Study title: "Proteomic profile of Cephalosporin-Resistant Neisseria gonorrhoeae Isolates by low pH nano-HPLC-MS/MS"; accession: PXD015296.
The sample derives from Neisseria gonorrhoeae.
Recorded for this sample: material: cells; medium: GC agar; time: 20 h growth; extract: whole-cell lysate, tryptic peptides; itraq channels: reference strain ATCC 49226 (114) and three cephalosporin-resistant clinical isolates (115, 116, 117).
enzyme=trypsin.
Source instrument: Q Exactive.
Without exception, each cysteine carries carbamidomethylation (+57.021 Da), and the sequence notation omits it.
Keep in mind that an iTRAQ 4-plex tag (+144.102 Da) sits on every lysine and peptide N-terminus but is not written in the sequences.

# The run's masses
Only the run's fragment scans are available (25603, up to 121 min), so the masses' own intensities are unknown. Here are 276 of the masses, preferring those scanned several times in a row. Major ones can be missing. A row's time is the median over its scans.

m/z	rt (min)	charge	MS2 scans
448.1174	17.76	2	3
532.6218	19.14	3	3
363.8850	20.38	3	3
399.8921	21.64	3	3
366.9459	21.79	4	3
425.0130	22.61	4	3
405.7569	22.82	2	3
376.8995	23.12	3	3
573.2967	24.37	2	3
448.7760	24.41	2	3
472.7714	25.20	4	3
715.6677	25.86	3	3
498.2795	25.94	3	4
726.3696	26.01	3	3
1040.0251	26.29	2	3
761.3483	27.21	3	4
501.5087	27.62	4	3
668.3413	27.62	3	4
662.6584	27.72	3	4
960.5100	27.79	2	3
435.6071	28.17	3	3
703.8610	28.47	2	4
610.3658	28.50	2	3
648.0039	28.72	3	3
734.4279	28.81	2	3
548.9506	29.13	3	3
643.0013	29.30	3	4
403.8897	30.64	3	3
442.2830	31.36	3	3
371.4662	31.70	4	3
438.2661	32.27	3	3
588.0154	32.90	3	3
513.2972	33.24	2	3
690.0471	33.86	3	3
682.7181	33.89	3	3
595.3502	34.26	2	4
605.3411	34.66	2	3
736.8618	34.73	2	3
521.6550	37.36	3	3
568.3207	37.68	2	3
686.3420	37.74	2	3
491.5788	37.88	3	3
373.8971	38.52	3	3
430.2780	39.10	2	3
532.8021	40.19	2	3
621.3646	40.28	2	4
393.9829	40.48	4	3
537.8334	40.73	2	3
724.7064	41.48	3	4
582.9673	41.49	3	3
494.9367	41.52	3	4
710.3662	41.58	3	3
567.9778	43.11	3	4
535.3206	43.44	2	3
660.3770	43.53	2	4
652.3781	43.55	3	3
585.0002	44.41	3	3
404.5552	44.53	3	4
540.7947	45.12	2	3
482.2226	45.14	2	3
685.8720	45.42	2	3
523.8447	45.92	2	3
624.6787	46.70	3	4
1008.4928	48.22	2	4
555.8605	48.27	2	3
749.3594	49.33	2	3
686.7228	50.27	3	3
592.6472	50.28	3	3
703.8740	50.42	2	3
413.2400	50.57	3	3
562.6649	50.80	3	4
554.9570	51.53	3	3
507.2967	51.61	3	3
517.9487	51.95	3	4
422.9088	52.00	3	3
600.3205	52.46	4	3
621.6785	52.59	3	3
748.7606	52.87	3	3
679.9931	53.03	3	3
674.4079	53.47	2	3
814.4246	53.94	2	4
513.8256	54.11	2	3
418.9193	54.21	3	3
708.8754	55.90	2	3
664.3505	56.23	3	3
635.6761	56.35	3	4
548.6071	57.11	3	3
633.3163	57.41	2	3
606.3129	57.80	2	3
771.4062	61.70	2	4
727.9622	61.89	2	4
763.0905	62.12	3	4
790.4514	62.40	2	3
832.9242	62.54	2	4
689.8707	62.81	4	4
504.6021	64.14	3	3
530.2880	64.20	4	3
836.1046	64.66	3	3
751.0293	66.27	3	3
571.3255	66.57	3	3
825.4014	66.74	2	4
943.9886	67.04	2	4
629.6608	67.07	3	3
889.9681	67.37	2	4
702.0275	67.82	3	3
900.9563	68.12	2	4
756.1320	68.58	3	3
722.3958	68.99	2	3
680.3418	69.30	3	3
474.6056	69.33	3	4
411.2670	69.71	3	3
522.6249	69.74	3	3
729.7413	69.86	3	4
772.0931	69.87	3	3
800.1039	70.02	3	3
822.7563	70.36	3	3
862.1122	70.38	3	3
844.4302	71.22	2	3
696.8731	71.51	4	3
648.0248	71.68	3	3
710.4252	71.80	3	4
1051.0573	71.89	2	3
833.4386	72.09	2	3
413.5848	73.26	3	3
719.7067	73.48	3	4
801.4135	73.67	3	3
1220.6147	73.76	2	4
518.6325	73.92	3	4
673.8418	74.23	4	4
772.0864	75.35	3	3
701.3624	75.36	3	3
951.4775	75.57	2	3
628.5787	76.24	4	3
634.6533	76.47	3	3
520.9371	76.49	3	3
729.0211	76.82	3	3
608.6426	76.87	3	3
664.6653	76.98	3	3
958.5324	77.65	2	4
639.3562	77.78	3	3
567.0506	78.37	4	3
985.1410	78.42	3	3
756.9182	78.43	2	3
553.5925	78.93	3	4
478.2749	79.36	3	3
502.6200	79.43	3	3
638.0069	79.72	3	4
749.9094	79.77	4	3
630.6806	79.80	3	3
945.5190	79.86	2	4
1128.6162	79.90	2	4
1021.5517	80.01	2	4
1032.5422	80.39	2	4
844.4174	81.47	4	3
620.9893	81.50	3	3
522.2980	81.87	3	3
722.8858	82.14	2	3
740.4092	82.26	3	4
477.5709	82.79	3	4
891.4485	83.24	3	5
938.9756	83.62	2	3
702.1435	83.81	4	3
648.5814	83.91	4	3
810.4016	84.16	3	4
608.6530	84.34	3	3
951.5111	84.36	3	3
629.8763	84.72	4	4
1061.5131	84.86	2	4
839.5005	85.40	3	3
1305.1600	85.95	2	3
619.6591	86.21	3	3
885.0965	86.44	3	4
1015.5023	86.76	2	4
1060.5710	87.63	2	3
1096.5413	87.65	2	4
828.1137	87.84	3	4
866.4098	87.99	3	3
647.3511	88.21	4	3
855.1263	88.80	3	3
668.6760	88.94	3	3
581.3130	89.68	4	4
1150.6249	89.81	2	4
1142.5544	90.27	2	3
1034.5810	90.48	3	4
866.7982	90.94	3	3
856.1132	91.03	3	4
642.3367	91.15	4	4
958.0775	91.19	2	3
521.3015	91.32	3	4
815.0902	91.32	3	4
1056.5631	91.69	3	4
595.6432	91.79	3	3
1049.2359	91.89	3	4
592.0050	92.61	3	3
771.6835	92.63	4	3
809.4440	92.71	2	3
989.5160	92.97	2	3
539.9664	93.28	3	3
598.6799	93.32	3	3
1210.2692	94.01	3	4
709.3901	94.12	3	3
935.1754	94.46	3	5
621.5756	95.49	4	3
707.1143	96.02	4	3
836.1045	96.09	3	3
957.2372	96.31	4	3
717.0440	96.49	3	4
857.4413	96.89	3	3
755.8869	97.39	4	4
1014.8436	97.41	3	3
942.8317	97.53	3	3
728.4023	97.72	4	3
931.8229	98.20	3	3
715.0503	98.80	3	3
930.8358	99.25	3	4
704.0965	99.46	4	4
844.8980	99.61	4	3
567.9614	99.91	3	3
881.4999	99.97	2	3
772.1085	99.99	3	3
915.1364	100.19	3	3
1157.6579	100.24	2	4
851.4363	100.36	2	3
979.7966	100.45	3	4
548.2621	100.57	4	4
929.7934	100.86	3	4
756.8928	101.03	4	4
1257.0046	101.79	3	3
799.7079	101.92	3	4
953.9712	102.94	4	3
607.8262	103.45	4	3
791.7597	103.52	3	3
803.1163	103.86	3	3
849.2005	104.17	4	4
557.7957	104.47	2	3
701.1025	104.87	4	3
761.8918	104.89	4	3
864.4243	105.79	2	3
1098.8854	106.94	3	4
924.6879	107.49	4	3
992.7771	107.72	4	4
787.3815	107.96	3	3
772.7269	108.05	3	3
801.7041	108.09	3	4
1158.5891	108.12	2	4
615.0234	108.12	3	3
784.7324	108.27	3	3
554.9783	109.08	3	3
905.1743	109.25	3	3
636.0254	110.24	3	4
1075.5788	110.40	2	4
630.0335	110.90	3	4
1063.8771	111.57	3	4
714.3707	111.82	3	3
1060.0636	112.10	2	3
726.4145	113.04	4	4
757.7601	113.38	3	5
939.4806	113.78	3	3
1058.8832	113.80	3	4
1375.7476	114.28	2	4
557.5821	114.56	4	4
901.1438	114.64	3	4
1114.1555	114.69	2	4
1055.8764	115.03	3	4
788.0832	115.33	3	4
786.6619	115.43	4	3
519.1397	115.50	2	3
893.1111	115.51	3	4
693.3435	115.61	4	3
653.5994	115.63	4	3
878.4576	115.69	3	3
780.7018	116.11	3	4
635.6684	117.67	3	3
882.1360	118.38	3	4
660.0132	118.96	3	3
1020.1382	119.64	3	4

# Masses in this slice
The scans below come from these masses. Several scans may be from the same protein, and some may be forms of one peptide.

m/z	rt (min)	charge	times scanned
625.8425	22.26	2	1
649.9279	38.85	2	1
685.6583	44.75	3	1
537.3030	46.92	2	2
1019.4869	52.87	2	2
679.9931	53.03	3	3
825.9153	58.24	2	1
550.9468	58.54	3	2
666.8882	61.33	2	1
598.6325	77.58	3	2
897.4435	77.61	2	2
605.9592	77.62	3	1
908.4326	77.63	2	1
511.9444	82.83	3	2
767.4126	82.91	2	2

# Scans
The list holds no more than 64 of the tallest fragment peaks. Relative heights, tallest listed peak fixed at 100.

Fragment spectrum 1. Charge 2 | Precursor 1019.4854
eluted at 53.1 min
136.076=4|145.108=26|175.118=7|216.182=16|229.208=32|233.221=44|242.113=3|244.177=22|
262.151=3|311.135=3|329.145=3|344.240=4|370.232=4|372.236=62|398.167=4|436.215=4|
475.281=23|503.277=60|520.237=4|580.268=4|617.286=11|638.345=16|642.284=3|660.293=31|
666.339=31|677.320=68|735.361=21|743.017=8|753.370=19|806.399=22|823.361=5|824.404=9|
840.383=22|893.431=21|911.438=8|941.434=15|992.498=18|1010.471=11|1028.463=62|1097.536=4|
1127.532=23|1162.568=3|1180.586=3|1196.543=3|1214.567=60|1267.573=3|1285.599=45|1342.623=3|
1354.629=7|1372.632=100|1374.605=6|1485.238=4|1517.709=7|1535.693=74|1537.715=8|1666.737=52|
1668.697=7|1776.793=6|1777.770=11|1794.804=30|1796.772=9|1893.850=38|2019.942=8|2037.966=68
Proposed peptides:
1. VQMYSASVSTYPGSSSSR | 0.99
From: PilC2 (Q51019)
Fragment annotation:
Y immonium	136.08
tag ion	145.11
y1	175.12
a1	216.18
internal PGS	242.11
b1	244.18
y2	262.15
internal PGSS	329.15
a2	344.24
b2	372.24
y4	436.22
a3	475.28
b3	503.28
y6	580.27
a4	638.35
y7-NH3	660.29
b4	666.34
y7	677.32
b5-H2O	735.36
b5	753.37
b6-H2O	806.40
y8-NH3	823.36
b6	824.40
y8	840.38
b7-H2O	893.43
b7	911.44
y9	941.43
b8-H2O	992.50
p-H2O^2+	1010.47
y10	1028.46
b9	1097.54
y11	1127.53
b10-H2O	1180.59
y12-H2O	1196.54
y12	1214.57
y13	1285.60
y14-H2O	1354.63
y14	1372.63
y15	1535.69
y16	1666.74
y17-NH3	1777.77
y17	1794.80
p	2037.97

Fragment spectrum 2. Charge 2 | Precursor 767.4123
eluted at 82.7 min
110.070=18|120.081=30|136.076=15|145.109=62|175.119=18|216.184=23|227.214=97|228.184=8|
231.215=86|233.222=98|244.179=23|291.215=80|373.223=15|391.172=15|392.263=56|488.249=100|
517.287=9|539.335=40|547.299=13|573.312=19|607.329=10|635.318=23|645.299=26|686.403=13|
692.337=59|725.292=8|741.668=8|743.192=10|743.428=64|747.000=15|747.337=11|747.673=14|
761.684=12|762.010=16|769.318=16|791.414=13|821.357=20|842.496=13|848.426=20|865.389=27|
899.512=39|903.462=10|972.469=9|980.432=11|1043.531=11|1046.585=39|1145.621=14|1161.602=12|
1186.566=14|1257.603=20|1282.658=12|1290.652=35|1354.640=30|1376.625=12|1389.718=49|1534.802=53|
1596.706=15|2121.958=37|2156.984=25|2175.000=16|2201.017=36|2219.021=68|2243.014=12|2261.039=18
Proposed peptides:
1. VEDFGVGFFTK | 0.99
From: NH(3)-dependent NAD(+) synthetase (nadE, A0AAX2TTT8)
Fragment annotation:
F immonium	120.08
tag ion	145.11
a1	216.18
b1	244.18
y1	291.22
b2	373.22
y2	392.26
b3	488.25
y3	539.34
b4	635.32
y4	686.40
b5	692.34
y5	743.43
b6	791.41
y6	842.50
b7	848.43
y7	899.51
y8	1046.59
y9	1161.60
y10	1290.65

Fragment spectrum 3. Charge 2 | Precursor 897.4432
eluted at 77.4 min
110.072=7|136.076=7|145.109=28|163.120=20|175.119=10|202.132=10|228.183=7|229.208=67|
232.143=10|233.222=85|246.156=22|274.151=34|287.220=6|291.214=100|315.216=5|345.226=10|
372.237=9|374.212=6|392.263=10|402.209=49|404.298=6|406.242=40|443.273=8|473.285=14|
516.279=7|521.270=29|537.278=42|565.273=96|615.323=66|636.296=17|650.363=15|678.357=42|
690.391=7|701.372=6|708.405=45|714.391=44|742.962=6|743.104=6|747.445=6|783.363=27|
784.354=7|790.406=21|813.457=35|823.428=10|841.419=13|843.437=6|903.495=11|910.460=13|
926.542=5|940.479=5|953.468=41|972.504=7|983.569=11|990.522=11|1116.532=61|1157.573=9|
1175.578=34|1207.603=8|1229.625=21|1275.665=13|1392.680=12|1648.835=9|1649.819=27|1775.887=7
Proposed peptides:
1. EQYIYGIFDDDK | 0.99
From: a variant or close relative of PilC2 (Q51019)
Fragment annotation:
Y immonium	136.08
tag ion	145.11
a1	246.16
b1	274.15
y1	291.21
a2	374.21
b2	402.21
y2	406.24
y3	521.27
a3	537.28
b3	565.27
y4	636.30
a4	650.36
b4	678.36
y5	783.36
b5	841.42
y7	953.47
y8	1116.53
y9	1229.63
y10	1392.68

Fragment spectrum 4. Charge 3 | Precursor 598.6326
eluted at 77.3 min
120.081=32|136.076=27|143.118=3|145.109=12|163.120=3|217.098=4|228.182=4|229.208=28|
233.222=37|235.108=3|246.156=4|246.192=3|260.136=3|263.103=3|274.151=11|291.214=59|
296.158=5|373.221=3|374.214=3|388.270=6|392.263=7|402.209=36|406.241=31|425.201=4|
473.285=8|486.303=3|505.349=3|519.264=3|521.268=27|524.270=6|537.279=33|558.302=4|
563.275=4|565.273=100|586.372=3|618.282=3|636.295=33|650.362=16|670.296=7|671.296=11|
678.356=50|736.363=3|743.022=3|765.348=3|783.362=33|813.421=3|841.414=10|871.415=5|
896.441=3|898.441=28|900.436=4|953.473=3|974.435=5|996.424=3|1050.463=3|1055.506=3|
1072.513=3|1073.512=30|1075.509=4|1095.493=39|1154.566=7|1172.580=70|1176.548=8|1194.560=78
The same neutral mass as scan 3, in a different charge state and at about the same time. Shared peaks include scan 3's b4, b5, y1, y2, y3, y4, y5 and y7.
Proposed peptides:
1. EQYIYGIFDDDK | 0.99
From: a variant or close relative of PilC2 (Q51019)
Fragment annotation:
F immonium	120.08
Y immonium	136.08
tag ion	145.11
internal FD-CO	235.11
a1	246.16
internal FD	263.10
b1	274.15
y1	291.21
a2	374.21
b2	402.21
y2	406.24
y3	521.27
a3	537.28
b3	565.27
y4-H2O	618.28
y4	636.30
a4	650.36
b4	678.36
y5-H2O	765.35
y5	783.36
a5	813.42
b5	841.41
y6	896.44
b6	898.44
y7	953.47

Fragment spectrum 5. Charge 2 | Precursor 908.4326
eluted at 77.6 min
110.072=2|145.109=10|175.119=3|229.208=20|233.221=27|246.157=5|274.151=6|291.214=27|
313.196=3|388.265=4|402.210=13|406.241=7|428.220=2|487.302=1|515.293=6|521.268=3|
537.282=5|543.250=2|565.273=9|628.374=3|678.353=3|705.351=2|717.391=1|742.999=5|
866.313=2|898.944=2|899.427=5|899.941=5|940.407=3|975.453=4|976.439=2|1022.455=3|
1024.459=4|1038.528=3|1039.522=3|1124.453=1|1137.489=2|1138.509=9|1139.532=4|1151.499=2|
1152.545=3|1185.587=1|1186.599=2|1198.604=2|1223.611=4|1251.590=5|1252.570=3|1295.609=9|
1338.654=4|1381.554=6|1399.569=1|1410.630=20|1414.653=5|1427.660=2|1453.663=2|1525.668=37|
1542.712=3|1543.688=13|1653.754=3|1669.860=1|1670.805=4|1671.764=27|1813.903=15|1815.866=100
Relative to scan 4, the neutral mass is about 21.97 Da heavier. Shared peaks include scan 4's b1, b2, b3, b4, y1, y2 and y3. Shifted by that mass: scan 4's y7 to 975.45.
Proposed peptides:
1. EQYIYGIFDDDK, carrying a sodium ion in place of a proton (+21.982 Da) at an undetermined site | 0.90
From: a variant or close relative of PilC2 (Q51019)
Fragment annotation:
tag ion	145.11
a1	246.16
b1	274.15
y1	291.21
b2	402.21
y2	406.24
y3	521.27
a3	537.28
b3	565.27
b4	678.35
p-H2O^2+	899.43
y7	975.45
y8	1138.51
y9	1251.59
b9	1295.61
b10	1410.63
y10	1414.65
b11	1525.67
y11	1542.71
p	1815.87

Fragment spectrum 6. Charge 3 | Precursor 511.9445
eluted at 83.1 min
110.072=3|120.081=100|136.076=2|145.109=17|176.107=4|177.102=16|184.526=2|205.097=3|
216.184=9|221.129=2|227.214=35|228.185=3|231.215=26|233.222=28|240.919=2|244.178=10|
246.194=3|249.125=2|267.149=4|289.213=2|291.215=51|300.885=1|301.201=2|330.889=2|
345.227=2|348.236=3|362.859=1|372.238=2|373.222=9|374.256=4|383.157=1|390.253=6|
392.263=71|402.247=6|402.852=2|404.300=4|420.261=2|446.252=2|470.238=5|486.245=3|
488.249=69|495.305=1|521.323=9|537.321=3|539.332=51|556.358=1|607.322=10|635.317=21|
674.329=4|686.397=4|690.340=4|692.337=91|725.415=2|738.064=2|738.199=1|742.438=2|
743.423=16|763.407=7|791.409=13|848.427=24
Same neutral mass as scan 2, in a different charge state and at about the same time. The peaks in common include that scan's b5, b6, b7, y1, y2, y3, y4 and y5.
Proposed peptides:
1. VEDFGVGFFTK | 0.99
From: NH(3)-dependent NAD(+) synthetase (nadE, A0AAX2TTT8)
Fragment annotation:
F immonium	120.08
tag ion	145.11
internal FG-CO	177.10
internal FG	205.10
a1	216.18
internal FT-CO	221.13
b1	244.18
internal FT	249.13
y1	291.22
a2	345.23
b2	373.22
y2-H2O	374.26
y2	392.26
b3-H2O	470.24
b3	488.25
y3-H2O	521.32
y3	539.33
a4	607.32
b4	635.32
b5-H2O	674.33
y4	686.40
b5	692.34
y5-H2O	725.42
y5	743.42
a6	763.41
b6	791.41
b7	848.43

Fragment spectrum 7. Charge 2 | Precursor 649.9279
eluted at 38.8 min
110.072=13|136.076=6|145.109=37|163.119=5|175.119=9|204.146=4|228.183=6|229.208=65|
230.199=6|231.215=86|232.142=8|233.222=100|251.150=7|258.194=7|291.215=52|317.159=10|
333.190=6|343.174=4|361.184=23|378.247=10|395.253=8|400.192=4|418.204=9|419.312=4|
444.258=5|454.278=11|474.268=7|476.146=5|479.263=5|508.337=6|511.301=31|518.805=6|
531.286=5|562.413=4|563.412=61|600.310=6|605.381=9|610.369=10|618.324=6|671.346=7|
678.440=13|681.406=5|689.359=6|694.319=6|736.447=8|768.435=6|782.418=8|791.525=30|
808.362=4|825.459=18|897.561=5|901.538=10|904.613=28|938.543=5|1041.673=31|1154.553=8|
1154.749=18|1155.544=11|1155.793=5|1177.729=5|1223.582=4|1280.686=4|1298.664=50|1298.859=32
Proposed peptides:
1. LHLLDKK | 0.99
From: a variant or close relative of PilC2 (Q51019)
Fragment annotation:
H immonium	110.07
tag ion	145.11
a1	230.20
b1	258.19
y1	291.22
b2	395.25
internal HLLD	479.26
b3	508.34
y2	563.41
y3	678.44
b5	736.45
y4	791.53
y5	904.61
y6	1041.67
p	1298.86
Another precursor seems to contribute: SEIGSAVGYK [z=2] - b2 361.18, y2 454.28, b3 474.27, y3 511.30, y4 610.37, b5 618.32, y5 681.41, b6 689.36, y6 768.44, y7 825.46, y8 938.54

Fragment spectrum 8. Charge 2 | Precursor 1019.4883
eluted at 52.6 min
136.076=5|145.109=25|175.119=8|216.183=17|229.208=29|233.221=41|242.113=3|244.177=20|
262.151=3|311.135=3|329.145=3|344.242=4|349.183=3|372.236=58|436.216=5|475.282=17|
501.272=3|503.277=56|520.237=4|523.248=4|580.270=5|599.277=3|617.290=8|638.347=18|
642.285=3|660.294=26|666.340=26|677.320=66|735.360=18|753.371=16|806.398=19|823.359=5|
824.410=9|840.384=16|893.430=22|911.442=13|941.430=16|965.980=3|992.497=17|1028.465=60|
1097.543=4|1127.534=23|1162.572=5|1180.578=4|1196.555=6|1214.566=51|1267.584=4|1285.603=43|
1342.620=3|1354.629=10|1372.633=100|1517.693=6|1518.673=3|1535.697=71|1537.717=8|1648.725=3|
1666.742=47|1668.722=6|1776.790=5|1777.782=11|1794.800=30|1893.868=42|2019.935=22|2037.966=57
The same precursor as scan 1. Recurring here: scan 1's y10, y11, y12, y13, y14, y15, y16 and y17.
Proposed peptides:
1. VQMYSASVSTYPGSSSSR | 0.99
From: PilC2 (Q51019)
Fragment annotation:
Y immonium	136.08
tag ion	145.11
y1	175.12
a1	216.18
internal PGS	242.11
b1	244.18
y2	262.15
internal PGSS	329.15
a2	344.24
y3	349.18
b2	372.24
y4	436.22
a3	475.28
b3	503.28
y5	523.25
y6	580.27
y12-NH3^2+	599.28
a4	638.35
y7-NH3	660.29
b4	666.34
y7	677.32
b5-H2O	735.36
b5	753.37
b6-H2O	806.40
y8-NH3	823.36
b6	824.41
y8	840.38
b7-H2O	893.43
b7	911.44
y9	941.43
b8-H2O	992.50
y10	1028.47
b9	1097.54
y11	1127.53
b10-H2O	1180.58
y12-H2O	1196.56
y12	1214.57
y13-H2O	1267.58
y13	1285.60
y14-H2O	1354.63
y14	1372.63
y15-H2O	1517.69
y15-NH3	1518.67
y15	1535.70
y16-H2O	1648.73
y16	1666.74
y17-NH3	1777.78
y17	1794.80
p	2037.97

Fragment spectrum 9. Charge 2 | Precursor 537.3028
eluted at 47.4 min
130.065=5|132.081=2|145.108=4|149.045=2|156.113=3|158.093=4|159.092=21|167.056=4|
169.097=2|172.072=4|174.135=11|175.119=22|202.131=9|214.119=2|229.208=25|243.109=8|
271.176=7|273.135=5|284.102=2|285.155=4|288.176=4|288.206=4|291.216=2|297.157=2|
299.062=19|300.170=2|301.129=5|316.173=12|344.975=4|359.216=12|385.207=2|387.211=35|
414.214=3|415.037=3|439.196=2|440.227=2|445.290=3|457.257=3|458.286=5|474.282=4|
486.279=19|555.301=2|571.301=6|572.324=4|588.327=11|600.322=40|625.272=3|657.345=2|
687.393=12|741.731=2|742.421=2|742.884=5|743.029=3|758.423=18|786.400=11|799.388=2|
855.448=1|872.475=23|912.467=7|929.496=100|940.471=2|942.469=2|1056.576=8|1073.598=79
Proposed peptides:
1. GNAVNWIR | 0.99
From: PilC2 (Q51019)
Fragment annotation:
tag ion	145.11
y1-NH3	158.09
W immonium	159.09
a1	174.14
y1	175.12
b1	202.13
internal VN	214.12
y2-NH3	271.18
internal NW-CO	273.14
internal NAV	285.16
a2	288.18
y2	288.21
internal WI	300.17
internal NW	301.13
b2	316.17
a3	359.22
b3	387.21
internal NWI	414.21
y3-NH3	457.26
a4	458.29
y3	474.28
b4	486.28
y4-NH3	571.30
a5	572.32
y4	588.33
b5	600.32
y5	687.39
y6	758.42
b6	786.40
y7-NH3	855.45
y7	872.48
p	1073.60

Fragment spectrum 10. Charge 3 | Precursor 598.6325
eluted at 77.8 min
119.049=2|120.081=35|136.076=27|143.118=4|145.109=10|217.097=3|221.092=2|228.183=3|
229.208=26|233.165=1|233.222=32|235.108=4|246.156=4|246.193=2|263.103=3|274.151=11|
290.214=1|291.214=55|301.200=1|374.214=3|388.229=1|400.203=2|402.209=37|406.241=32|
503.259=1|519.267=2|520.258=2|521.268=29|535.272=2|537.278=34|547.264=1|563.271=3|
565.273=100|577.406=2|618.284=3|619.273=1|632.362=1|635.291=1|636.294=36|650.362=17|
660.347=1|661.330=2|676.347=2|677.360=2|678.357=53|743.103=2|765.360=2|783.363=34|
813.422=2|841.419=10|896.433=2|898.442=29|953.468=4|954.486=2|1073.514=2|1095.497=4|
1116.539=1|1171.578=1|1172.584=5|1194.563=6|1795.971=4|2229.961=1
Same precursor as scan 4. Recurring here: that scan's b5, b6, y1, y2, y3, y4, y5 and y7.
Proposed peptides:
1. EQYIYGIFDDDK | 0.99
From: a variant or close relative of PilC2 (Q51019)
Fragment annotation:
F immonium	120.08
Y immonium	136.08
tag ion	145.11
internal YG	221.09
internal FD-CO	235.11
a1	246.16
internal FD	263.10
b1	274.15
y1	291.21
a2	374.21
y2-H2O	388.23
b2	402.21
y2	406.24
y3-H2O	503.26
y3	521.27
a3	537.28
b3-H2O	547.26
b3	565.27
y4-H2O	618.28
y4-NH3	619.27
y4	636.29
a4	650.36
b4-H2O	660.35
b4-NH3	661.33
b4	678.36
y5	783.36
a5	813.42
b5	841.42
b6	898.44
y7	953.47
y8	1116.54

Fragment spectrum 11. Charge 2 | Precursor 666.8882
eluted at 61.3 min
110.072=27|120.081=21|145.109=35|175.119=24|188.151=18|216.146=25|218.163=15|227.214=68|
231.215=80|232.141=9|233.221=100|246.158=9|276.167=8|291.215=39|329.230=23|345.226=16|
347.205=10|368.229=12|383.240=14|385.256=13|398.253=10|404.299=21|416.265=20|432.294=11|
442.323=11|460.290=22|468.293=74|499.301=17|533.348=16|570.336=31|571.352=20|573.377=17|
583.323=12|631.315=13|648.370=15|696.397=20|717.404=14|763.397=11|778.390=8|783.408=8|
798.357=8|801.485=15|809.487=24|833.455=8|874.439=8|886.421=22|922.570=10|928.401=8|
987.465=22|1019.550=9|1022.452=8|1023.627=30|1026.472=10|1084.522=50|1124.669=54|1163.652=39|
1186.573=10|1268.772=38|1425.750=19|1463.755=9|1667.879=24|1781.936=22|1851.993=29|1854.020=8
Proposed peptides:
1. TTLLLDM(+15.99)PIR | 0.90
From: NH(3)-dependent NAD(+) synthetase (nadE, A0AAX2TTT8)
Fragment annotation:
tag ion	145.11
y1	175.12
a1	218.16
b1	246.16
b2	347.21
y3-NH3	368.23
y3	385.26
a3	432.29
b3	460.29
y4-CH4SO	468.29
b4	573.38
y5-CH4SO	583.32
b6	801.49
y7-CH4SO	809.49
y8-CH4SO	922.57
y9-CH4SO	1023.63
Another precursor seems to contribute: ALLEFDKQDDELK [z=3] - y1 291.22, b2 329.23, y2 404.30, y4 648.37, y5 763.40, b6 833.46, y7 1163.65, y9 1425.75, y11 1667.88

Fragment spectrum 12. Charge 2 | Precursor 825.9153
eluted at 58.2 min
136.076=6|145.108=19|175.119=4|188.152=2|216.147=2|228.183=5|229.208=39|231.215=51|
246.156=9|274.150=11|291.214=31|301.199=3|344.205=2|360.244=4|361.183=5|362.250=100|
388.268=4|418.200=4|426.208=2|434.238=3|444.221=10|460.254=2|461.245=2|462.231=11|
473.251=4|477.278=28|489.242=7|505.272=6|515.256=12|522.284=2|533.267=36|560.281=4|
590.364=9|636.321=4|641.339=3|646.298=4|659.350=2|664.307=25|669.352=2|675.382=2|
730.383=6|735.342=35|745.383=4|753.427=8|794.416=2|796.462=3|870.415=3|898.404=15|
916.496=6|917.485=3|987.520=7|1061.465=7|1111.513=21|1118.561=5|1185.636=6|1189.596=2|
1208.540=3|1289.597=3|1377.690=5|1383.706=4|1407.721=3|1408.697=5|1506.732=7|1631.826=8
Proposed peptides:
1. ESTAMAYYLDAK | 0.99
From: PilC2 (Q51019)
Fragment annotation:
Y immonium	136.08
tag ion	145.11
a1	246.16
b1	274.15
y1	291.21
b2	361.18
y2	362.25
a3	434.24
b3-H2O	444.22
y3-NH3	460.25
b3	462.23
y3	477.28
a4	505.27
b4-H2O	515.26
b4	533.27
y4	590.36
b5-H2O	646.30
b5	664.31
b6	735.34
y5	753.43
a7	870.42
b7	898.40
y6	916.50
y7	987.52
b8	1061.47
y8	1118.56
y9	1189.60
b10	1289.60
y11	1377.69

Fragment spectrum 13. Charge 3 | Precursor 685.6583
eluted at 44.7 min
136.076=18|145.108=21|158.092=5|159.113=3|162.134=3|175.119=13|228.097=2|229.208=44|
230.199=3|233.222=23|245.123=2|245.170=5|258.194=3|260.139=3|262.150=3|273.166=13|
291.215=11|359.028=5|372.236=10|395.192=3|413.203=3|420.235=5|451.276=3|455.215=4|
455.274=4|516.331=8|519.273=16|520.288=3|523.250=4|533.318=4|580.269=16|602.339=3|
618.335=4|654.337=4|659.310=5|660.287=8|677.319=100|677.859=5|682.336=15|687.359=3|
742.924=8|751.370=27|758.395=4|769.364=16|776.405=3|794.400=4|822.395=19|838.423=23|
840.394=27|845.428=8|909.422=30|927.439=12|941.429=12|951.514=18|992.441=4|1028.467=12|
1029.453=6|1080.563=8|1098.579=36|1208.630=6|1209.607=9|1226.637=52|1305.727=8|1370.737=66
Proposed peptides:
1. VQM(+15.99)YSASVSTYPGSSSSR with an M+1 precursor | 0.99
From: PilC2 (Q51019)
Fragment annotation:
Y immonium	136.08
tag ion	145.11
y1-NH3	158.09
y1	175.12
y2-NH3	245.12
y2	262.15
b2	372.24
b3-CH4SO	455.27
b3	519.27
y5	523.25
y6	580.27
b4-CH4SO	618.34
a4	654.34
y7-H2O	659.31
y7-NH3	660.29
y7	677.32
b4	682.34
b5	769.36
b6-CH4SO	776.41
b6-H2O	822.40
b6	840.39
b7-H2O	909.42
b7	927.44
y9	941.43
y10	1028.47

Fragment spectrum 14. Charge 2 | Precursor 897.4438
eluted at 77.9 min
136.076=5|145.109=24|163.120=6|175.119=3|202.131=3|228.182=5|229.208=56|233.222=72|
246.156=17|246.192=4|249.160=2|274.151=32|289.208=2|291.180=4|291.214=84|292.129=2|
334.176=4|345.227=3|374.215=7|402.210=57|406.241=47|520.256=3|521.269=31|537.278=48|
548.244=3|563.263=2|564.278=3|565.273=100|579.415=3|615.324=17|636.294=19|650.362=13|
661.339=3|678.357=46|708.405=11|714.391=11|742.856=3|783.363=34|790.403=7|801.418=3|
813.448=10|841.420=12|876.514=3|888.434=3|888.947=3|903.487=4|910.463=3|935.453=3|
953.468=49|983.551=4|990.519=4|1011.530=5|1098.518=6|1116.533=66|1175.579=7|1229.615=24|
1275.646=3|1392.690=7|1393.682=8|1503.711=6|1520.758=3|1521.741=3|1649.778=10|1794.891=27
The same precursor as scan 3. The peaks in common include that scan's y2, y3, y4, y5, y7, y8, y9 and y10.
Proposed peptides:
1. EQYIYGIFDDDK | 0.99
From: a variant or close relative of PilC2 (Q51019)
Fragment annotation:
Y immonium	136.08
tag ion	145.11
a1	246.16
b1	274.15
y1	291.21
internal QY	292.13
internal IYG	334.18
a2	374.22
b2	402.21
y2	406.24
y3	521.27
a3	537.28
b3-NH3	548.24
b3	565.27
y4	636.29
a4	650.36
b4	678.36
y5	783.36
b5	841.42
p-H2O^2+	888.43
y7-H2O	935.45
y7	953.47
b7	1011.53
y8-H2O	1098.52
y8	1116.53
y9	1229.62
y10	1392.69
y10 isotope	1393.68
y11-NH3	1503.71

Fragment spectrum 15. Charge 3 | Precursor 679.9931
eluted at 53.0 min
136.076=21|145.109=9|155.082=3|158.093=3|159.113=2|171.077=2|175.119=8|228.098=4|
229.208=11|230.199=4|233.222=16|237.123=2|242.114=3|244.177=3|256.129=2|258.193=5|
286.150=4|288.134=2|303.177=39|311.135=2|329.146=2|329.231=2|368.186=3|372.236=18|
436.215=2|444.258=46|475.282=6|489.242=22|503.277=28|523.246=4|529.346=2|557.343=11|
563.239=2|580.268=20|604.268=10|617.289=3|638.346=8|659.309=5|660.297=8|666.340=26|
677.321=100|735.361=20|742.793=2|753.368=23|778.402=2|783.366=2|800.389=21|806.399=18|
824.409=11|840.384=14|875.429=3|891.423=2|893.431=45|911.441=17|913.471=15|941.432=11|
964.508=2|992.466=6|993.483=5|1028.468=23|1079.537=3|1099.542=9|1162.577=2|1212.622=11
The same neutral mass as scan 1, at another charge and at about the same time. Shared peaks include scan 1's b7, y1, y4, y6, y7, y8, y9 and y10.
Proposed peptides:
1. VQMYSASVSTYPGSSSSR | 0.99
From: PilC2 (Q51019)
Fragment annotation:
Y immonium	136.08
tag ion	145.11
internal PG	155.08
y1-NH3	158.09
y1	175.12
internal PGS	242.11
b1	244.18
internal PGSS	329.15
b2	372.24
y4	436.22
a3	475.28
b3	503.28
y5	523.25
y6-NH3	563.24
y6	580.27
a4	638.35
y7-H2O	659.31
y7-NH3	660.30
b4	666.34
y7	677.32
b5-H2O	735.36
b5	753.37
b6-H2O	806.40
b6	824.41
y8	840.38
b7-H2O	893.43
b7	911.44
y9	941.43
b8-NH3	993.48
y10	1028.47
b9-H2O	1079.54

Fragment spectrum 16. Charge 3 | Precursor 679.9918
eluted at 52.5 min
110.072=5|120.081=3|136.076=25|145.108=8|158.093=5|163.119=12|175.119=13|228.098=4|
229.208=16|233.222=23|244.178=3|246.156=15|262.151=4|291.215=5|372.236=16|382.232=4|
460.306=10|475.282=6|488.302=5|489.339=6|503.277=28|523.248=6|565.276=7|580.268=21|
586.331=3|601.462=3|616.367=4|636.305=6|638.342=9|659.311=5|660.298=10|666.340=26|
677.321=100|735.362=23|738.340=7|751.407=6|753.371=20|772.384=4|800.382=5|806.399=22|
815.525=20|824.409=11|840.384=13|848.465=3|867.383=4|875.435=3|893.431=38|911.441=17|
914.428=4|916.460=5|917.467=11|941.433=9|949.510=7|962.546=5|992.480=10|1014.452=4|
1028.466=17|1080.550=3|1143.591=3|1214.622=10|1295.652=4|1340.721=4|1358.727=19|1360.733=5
Same neutral mass as scan 1, in a different charge state. Recurring here: scan 1's b7, y1, y2, y6, y7, y8, y9 and y10.
Proposed peptides:
1. VQMYSASVSTYPGSSSSR | 0.99
From: PilC2 (Q51019)
Fragment annotation:
Y immonium	136.08
tag ion	145.11
y1-NH3	158.09
y1	175.12
b1	244.18
y2	262.15
b2	372.24
a3	475.28
b3	503.28
y5	523.25
y6	580.27
a4	638.34
y7-H2O	659.31
y7-NH3	660.30
b4	666.34
y7	677.32
b5-H2O	735.36
b5	753.37
b6-H2O	806.40
b6	824.41
y8	840.38
b7-H2O	893.43
b7	911.44
y9	941.43
y10	1028.47

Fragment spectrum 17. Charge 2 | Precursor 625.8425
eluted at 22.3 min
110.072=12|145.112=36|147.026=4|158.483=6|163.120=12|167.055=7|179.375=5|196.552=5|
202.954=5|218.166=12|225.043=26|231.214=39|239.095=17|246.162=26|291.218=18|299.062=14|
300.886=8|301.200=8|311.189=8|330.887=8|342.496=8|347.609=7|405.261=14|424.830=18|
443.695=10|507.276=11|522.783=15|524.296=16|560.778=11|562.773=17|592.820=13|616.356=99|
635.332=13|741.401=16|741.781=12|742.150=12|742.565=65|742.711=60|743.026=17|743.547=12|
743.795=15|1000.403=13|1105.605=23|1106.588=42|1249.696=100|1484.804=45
Proposed peptides:
1. TFNQPNNK | 0.99
From: a variant or close relative of PilC2 (Q51019)
Fragment annotation:
tag ion	145.11
a1	218.17
b1	246.16
y1	291.22
y2	405.26
b3	507.28
y4	616.36
b4	635.33

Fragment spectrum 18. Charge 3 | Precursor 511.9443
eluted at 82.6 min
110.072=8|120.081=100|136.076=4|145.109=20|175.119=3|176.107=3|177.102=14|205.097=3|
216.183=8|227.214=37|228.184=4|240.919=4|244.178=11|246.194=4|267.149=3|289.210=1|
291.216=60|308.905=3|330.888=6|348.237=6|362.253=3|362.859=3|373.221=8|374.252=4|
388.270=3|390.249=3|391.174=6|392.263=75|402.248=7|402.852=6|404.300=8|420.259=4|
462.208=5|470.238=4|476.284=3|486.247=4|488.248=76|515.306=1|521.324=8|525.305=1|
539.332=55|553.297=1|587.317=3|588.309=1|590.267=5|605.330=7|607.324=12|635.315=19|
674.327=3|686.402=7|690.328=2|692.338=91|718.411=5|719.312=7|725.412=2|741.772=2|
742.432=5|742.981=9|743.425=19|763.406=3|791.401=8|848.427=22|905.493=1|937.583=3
The same precursor as scan 6. Recurring here: that scan's b5, b6, b7, y1, y2, y3, y4 and y5.
Proposed peptides:
1. VEDFGVGFFTK | 0.99
From: NH(3)-dependent NAD(+) synthetase (nadE, A0AAX2TTT8)
Fragment annotation:
F immonium	120.08
tag ion	145.11
internal FG-CO	177.10
internal FG	205.10
a1	216.18
b1	244.18
y1	291.22
b2	373.22
y2-H2O	374.25
y2	392.26
b3-H2O	470.24
b3	488.25
y3-H2O	521.32
y3	539.33
a4	607.32
b4	635.32
b5-H2O	674.33
y4	686.40
b5	692.34
y5-H2O	725.41
y5	743.43
b6	791.40
b7	848.43

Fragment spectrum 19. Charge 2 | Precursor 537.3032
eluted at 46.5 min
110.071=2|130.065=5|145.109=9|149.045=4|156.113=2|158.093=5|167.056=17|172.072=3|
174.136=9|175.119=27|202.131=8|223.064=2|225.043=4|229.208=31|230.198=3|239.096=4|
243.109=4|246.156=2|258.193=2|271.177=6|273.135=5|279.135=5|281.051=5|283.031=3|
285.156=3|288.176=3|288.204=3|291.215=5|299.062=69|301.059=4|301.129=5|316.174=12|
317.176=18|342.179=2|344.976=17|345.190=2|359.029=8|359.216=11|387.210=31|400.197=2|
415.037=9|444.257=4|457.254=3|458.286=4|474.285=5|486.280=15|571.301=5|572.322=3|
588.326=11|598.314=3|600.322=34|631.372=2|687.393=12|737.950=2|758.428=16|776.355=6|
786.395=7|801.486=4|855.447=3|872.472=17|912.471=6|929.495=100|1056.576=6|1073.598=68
The same precursor as scan 9. Recurring here: that scan's b6, y1, y2, y3, y4, y5, y6 and y7.
Proposed peptides:
1. GNAVNWIR | 0.99
From: PilC2 (Q51019)
Fragment annotation:
tag ion	145.11
y1-NH3	158.09
a1	174.14
y1	175.12
b1	202.13
y2-NH3	271.18
internal NAV	285.16
a2	288.18
y2	288.20
b2	316.17
a3	359.22
b3	387.21
internal VNW	400.20
y3-NH3	457.25
a4	458.29
y3	474.29
b4	486.28
y4-NH3	571.30
y4	588.33
b5	600.32
y5	687.39
y6	758.43
b6	786.40
y7-NH3	855.45
y7	872.47
p	1073.60

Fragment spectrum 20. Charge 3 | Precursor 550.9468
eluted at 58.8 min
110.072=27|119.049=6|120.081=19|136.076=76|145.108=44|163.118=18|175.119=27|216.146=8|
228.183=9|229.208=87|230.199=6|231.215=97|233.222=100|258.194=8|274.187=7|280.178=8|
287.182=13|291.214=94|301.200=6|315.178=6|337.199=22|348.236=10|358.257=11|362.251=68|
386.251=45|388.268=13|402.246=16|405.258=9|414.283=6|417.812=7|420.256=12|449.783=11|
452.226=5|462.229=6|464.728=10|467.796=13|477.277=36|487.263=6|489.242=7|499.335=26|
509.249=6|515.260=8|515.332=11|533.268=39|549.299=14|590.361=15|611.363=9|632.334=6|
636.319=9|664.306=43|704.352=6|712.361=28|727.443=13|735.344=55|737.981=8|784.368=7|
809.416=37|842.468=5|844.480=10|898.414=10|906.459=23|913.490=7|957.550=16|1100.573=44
The same neutral mass as scan 12, at another charge. Shared peaks include that scan's b4, b5, b6, b7, y1, y2, y3 and y4.
Proposed peptides:
1. ESTAMAYYLDAK | 0.99
From: PilC2 (Q51019)
Fragment annotation:
Y immonium	136.08
tag ion	145.11
y1-NH3	274.19
y1	291.21
y2	362.25
b3	462.23
y3	477.28
b4-H2O	515.26
b4	533.27
y4	590.36
b5	664.31
b6	735.34
b7	898.41

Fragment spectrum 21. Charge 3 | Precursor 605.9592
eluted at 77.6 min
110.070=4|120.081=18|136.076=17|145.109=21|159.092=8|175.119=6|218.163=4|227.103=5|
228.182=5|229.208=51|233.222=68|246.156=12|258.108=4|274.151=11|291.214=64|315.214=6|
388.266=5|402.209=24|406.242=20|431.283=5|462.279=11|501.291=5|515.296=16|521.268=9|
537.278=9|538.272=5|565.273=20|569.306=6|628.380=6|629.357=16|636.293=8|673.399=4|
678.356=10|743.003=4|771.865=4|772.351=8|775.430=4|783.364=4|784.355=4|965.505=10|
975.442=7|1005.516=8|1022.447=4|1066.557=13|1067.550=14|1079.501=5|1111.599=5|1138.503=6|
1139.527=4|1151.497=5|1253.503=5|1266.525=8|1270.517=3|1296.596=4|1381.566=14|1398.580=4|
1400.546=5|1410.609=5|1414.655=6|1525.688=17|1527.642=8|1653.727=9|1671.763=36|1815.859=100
The same neutral mass and time as scan 5, whose b4, b10, b11, y2, y3, y7, y8 and y10 are here too. So it is probably the same peptide, although on its own this scan gives no match.
Proposed peptides: not identified

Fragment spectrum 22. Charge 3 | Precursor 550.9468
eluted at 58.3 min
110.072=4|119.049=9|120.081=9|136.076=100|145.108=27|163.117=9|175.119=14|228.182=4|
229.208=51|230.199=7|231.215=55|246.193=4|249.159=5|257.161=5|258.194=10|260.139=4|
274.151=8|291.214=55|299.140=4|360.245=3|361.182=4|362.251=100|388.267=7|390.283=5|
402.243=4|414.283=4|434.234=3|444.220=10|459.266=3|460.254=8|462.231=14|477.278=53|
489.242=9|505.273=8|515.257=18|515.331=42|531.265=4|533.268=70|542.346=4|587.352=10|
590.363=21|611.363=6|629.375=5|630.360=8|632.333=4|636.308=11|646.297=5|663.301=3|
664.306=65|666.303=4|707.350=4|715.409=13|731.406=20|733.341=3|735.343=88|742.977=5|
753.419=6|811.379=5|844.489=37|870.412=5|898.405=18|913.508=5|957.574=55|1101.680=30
The same precursor as scan 20. The peaks in common include that scan's b4, b5, b6, b7, y1, y2, y3 and y4.
Proposed peptides:
1. ESTAMAYYLDAK | 0.99
From: PilC2 (Q51019)
Fragment annotation:
Y immonium	136.08
tag ion	145.11
b1	274.15
y1	291.21
b2	361.18
y2	362.25
a3	434.23
b3-H2O	444.22
y3-H2O	459.27
y3-NH3	460.25
b3	462.23
y3	477.28
a4	505.27
b4-H2O	515.26
b4	533.27
y4	590.36
a5	636.31
b5-H2O	646.30
b5	664.31
a6	707.35
b6	735.34
y5	753.42
a7	870.41
b7	898.41
Another precursor seems to contribute: LLTDAGIVR [z=2] - y1 175.12, y5 515.33, b4 587.35, b6 715.41, y7 731.41, y8 844.49

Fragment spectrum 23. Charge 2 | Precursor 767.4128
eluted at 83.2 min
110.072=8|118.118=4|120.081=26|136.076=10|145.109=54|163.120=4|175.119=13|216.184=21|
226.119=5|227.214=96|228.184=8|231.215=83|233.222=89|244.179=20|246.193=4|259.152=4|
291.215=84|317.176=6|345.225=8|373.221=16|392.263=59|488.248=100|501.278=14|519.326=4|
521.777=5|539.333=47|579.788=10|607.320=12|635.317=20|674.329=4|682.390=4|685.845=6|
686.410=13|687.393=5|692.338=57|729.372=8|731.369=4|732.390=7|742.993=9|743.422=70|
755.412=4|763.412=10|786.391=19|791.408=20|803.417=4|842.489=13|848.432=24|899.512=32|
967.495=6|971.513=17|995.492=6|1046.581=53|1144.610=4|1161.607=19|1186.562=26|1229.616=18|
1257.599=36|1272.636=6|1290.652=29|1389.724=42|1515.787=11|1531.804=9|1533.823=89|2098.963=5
Same neutral mass as scan 18, at another charge. The peaks in common include that scan's b4, b5, b6, b7, y1, y2, y3 and y5.
Proposed peptides:
1. VEDFGVGFFTK | 0.99
From: NH(3)-dependent NAD(+) synthetase (nadE, A0AAX2TTT8)
Fragment annotation:
F immonium	120.08
tag ion	145.11
a1	216.18
b1	244.18
y1	291.22
a2	345.23
b2	373.22
y2	392.26
b3	488.25
y3	539.33
a4	607.32
b4	635.32
b5-H2O	674.33
b5	692.34
y5	743.42
a6	763.41
b6	791.41
y6	842.49
b7	848.43
y7	899.51
b8	995.49
y8	1046.58
y9	1161.61
y10-H2O	1272.64
y10	1290.65
p	1533.82

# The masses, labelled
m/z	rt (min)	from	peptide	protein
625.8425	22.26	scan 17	TFNQPNNK	a variant or close relative of PilC2 (Q51019)
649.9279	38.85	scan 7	LHLLDKK	a variant or close relative of PilC2 (Q51019)
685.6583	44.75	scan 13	VQM(+15.99)YSASVSTYPGSSSSR with an M+1 precursor	PilC2 (Q51019)
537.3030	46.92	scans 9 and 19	GNAVNWIR	PilC2 (Q51019)
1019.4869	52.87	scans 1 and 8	VQMYSASVSTYPGSSSSR	PilC2 (Q51019)
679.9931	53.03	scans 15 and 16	VQMYSASVSTYPGSSSSR	PilC2 (Q51019)
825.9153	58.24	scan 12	ESTAMAYYLDAK	PilC2 (Q51019)
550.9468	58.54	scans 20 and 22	ESTAMAYYLDAK	PilC2 (Q51019)
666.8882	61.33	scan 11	TTLLLDM(+15.99)PIR	nadE
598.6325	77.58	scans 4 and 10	EQYIYGIFDDDK	a variant or close relative of PilC2 (Q51019)
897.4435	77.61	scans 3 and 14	EQYIYGIFDDDK	a variant or close relative of PilC2 (Q51019)
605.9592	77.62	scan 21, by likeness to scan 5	EQYIYGIFDDDK plus a sodium ion in place of a proton (+21.982 Da), site not determined	a variant or close relative of PilC2 (Q51019)
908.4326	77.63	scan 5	EQYIYGIFDDDK, carrying a sodium ion in place of a proton (+21.982 Da) at an undetermined site	a variant or close relative of PilC2 (Q51019)
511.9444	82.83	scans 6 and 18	VEDFGVGFFTK	nadE
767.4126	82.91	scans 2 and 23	VEDFGVGFFTK	nadE

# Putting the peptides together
- Scans 1, 3, 4, 5, 7, 8, 9, 10, 12, 13, 14, 15, 16, 17, 19, 20 and 22: 6 peptides of PilC2 (Q51019) or of its close relatives.
- Scans 2, 6, 11, 18 and 23: 2 peptides of NH(3)-dependent NAD(+) synthetase (nadE, A0AAX2TTT8). These scans cover residues 59-68 and 153-163 of its 273 residues.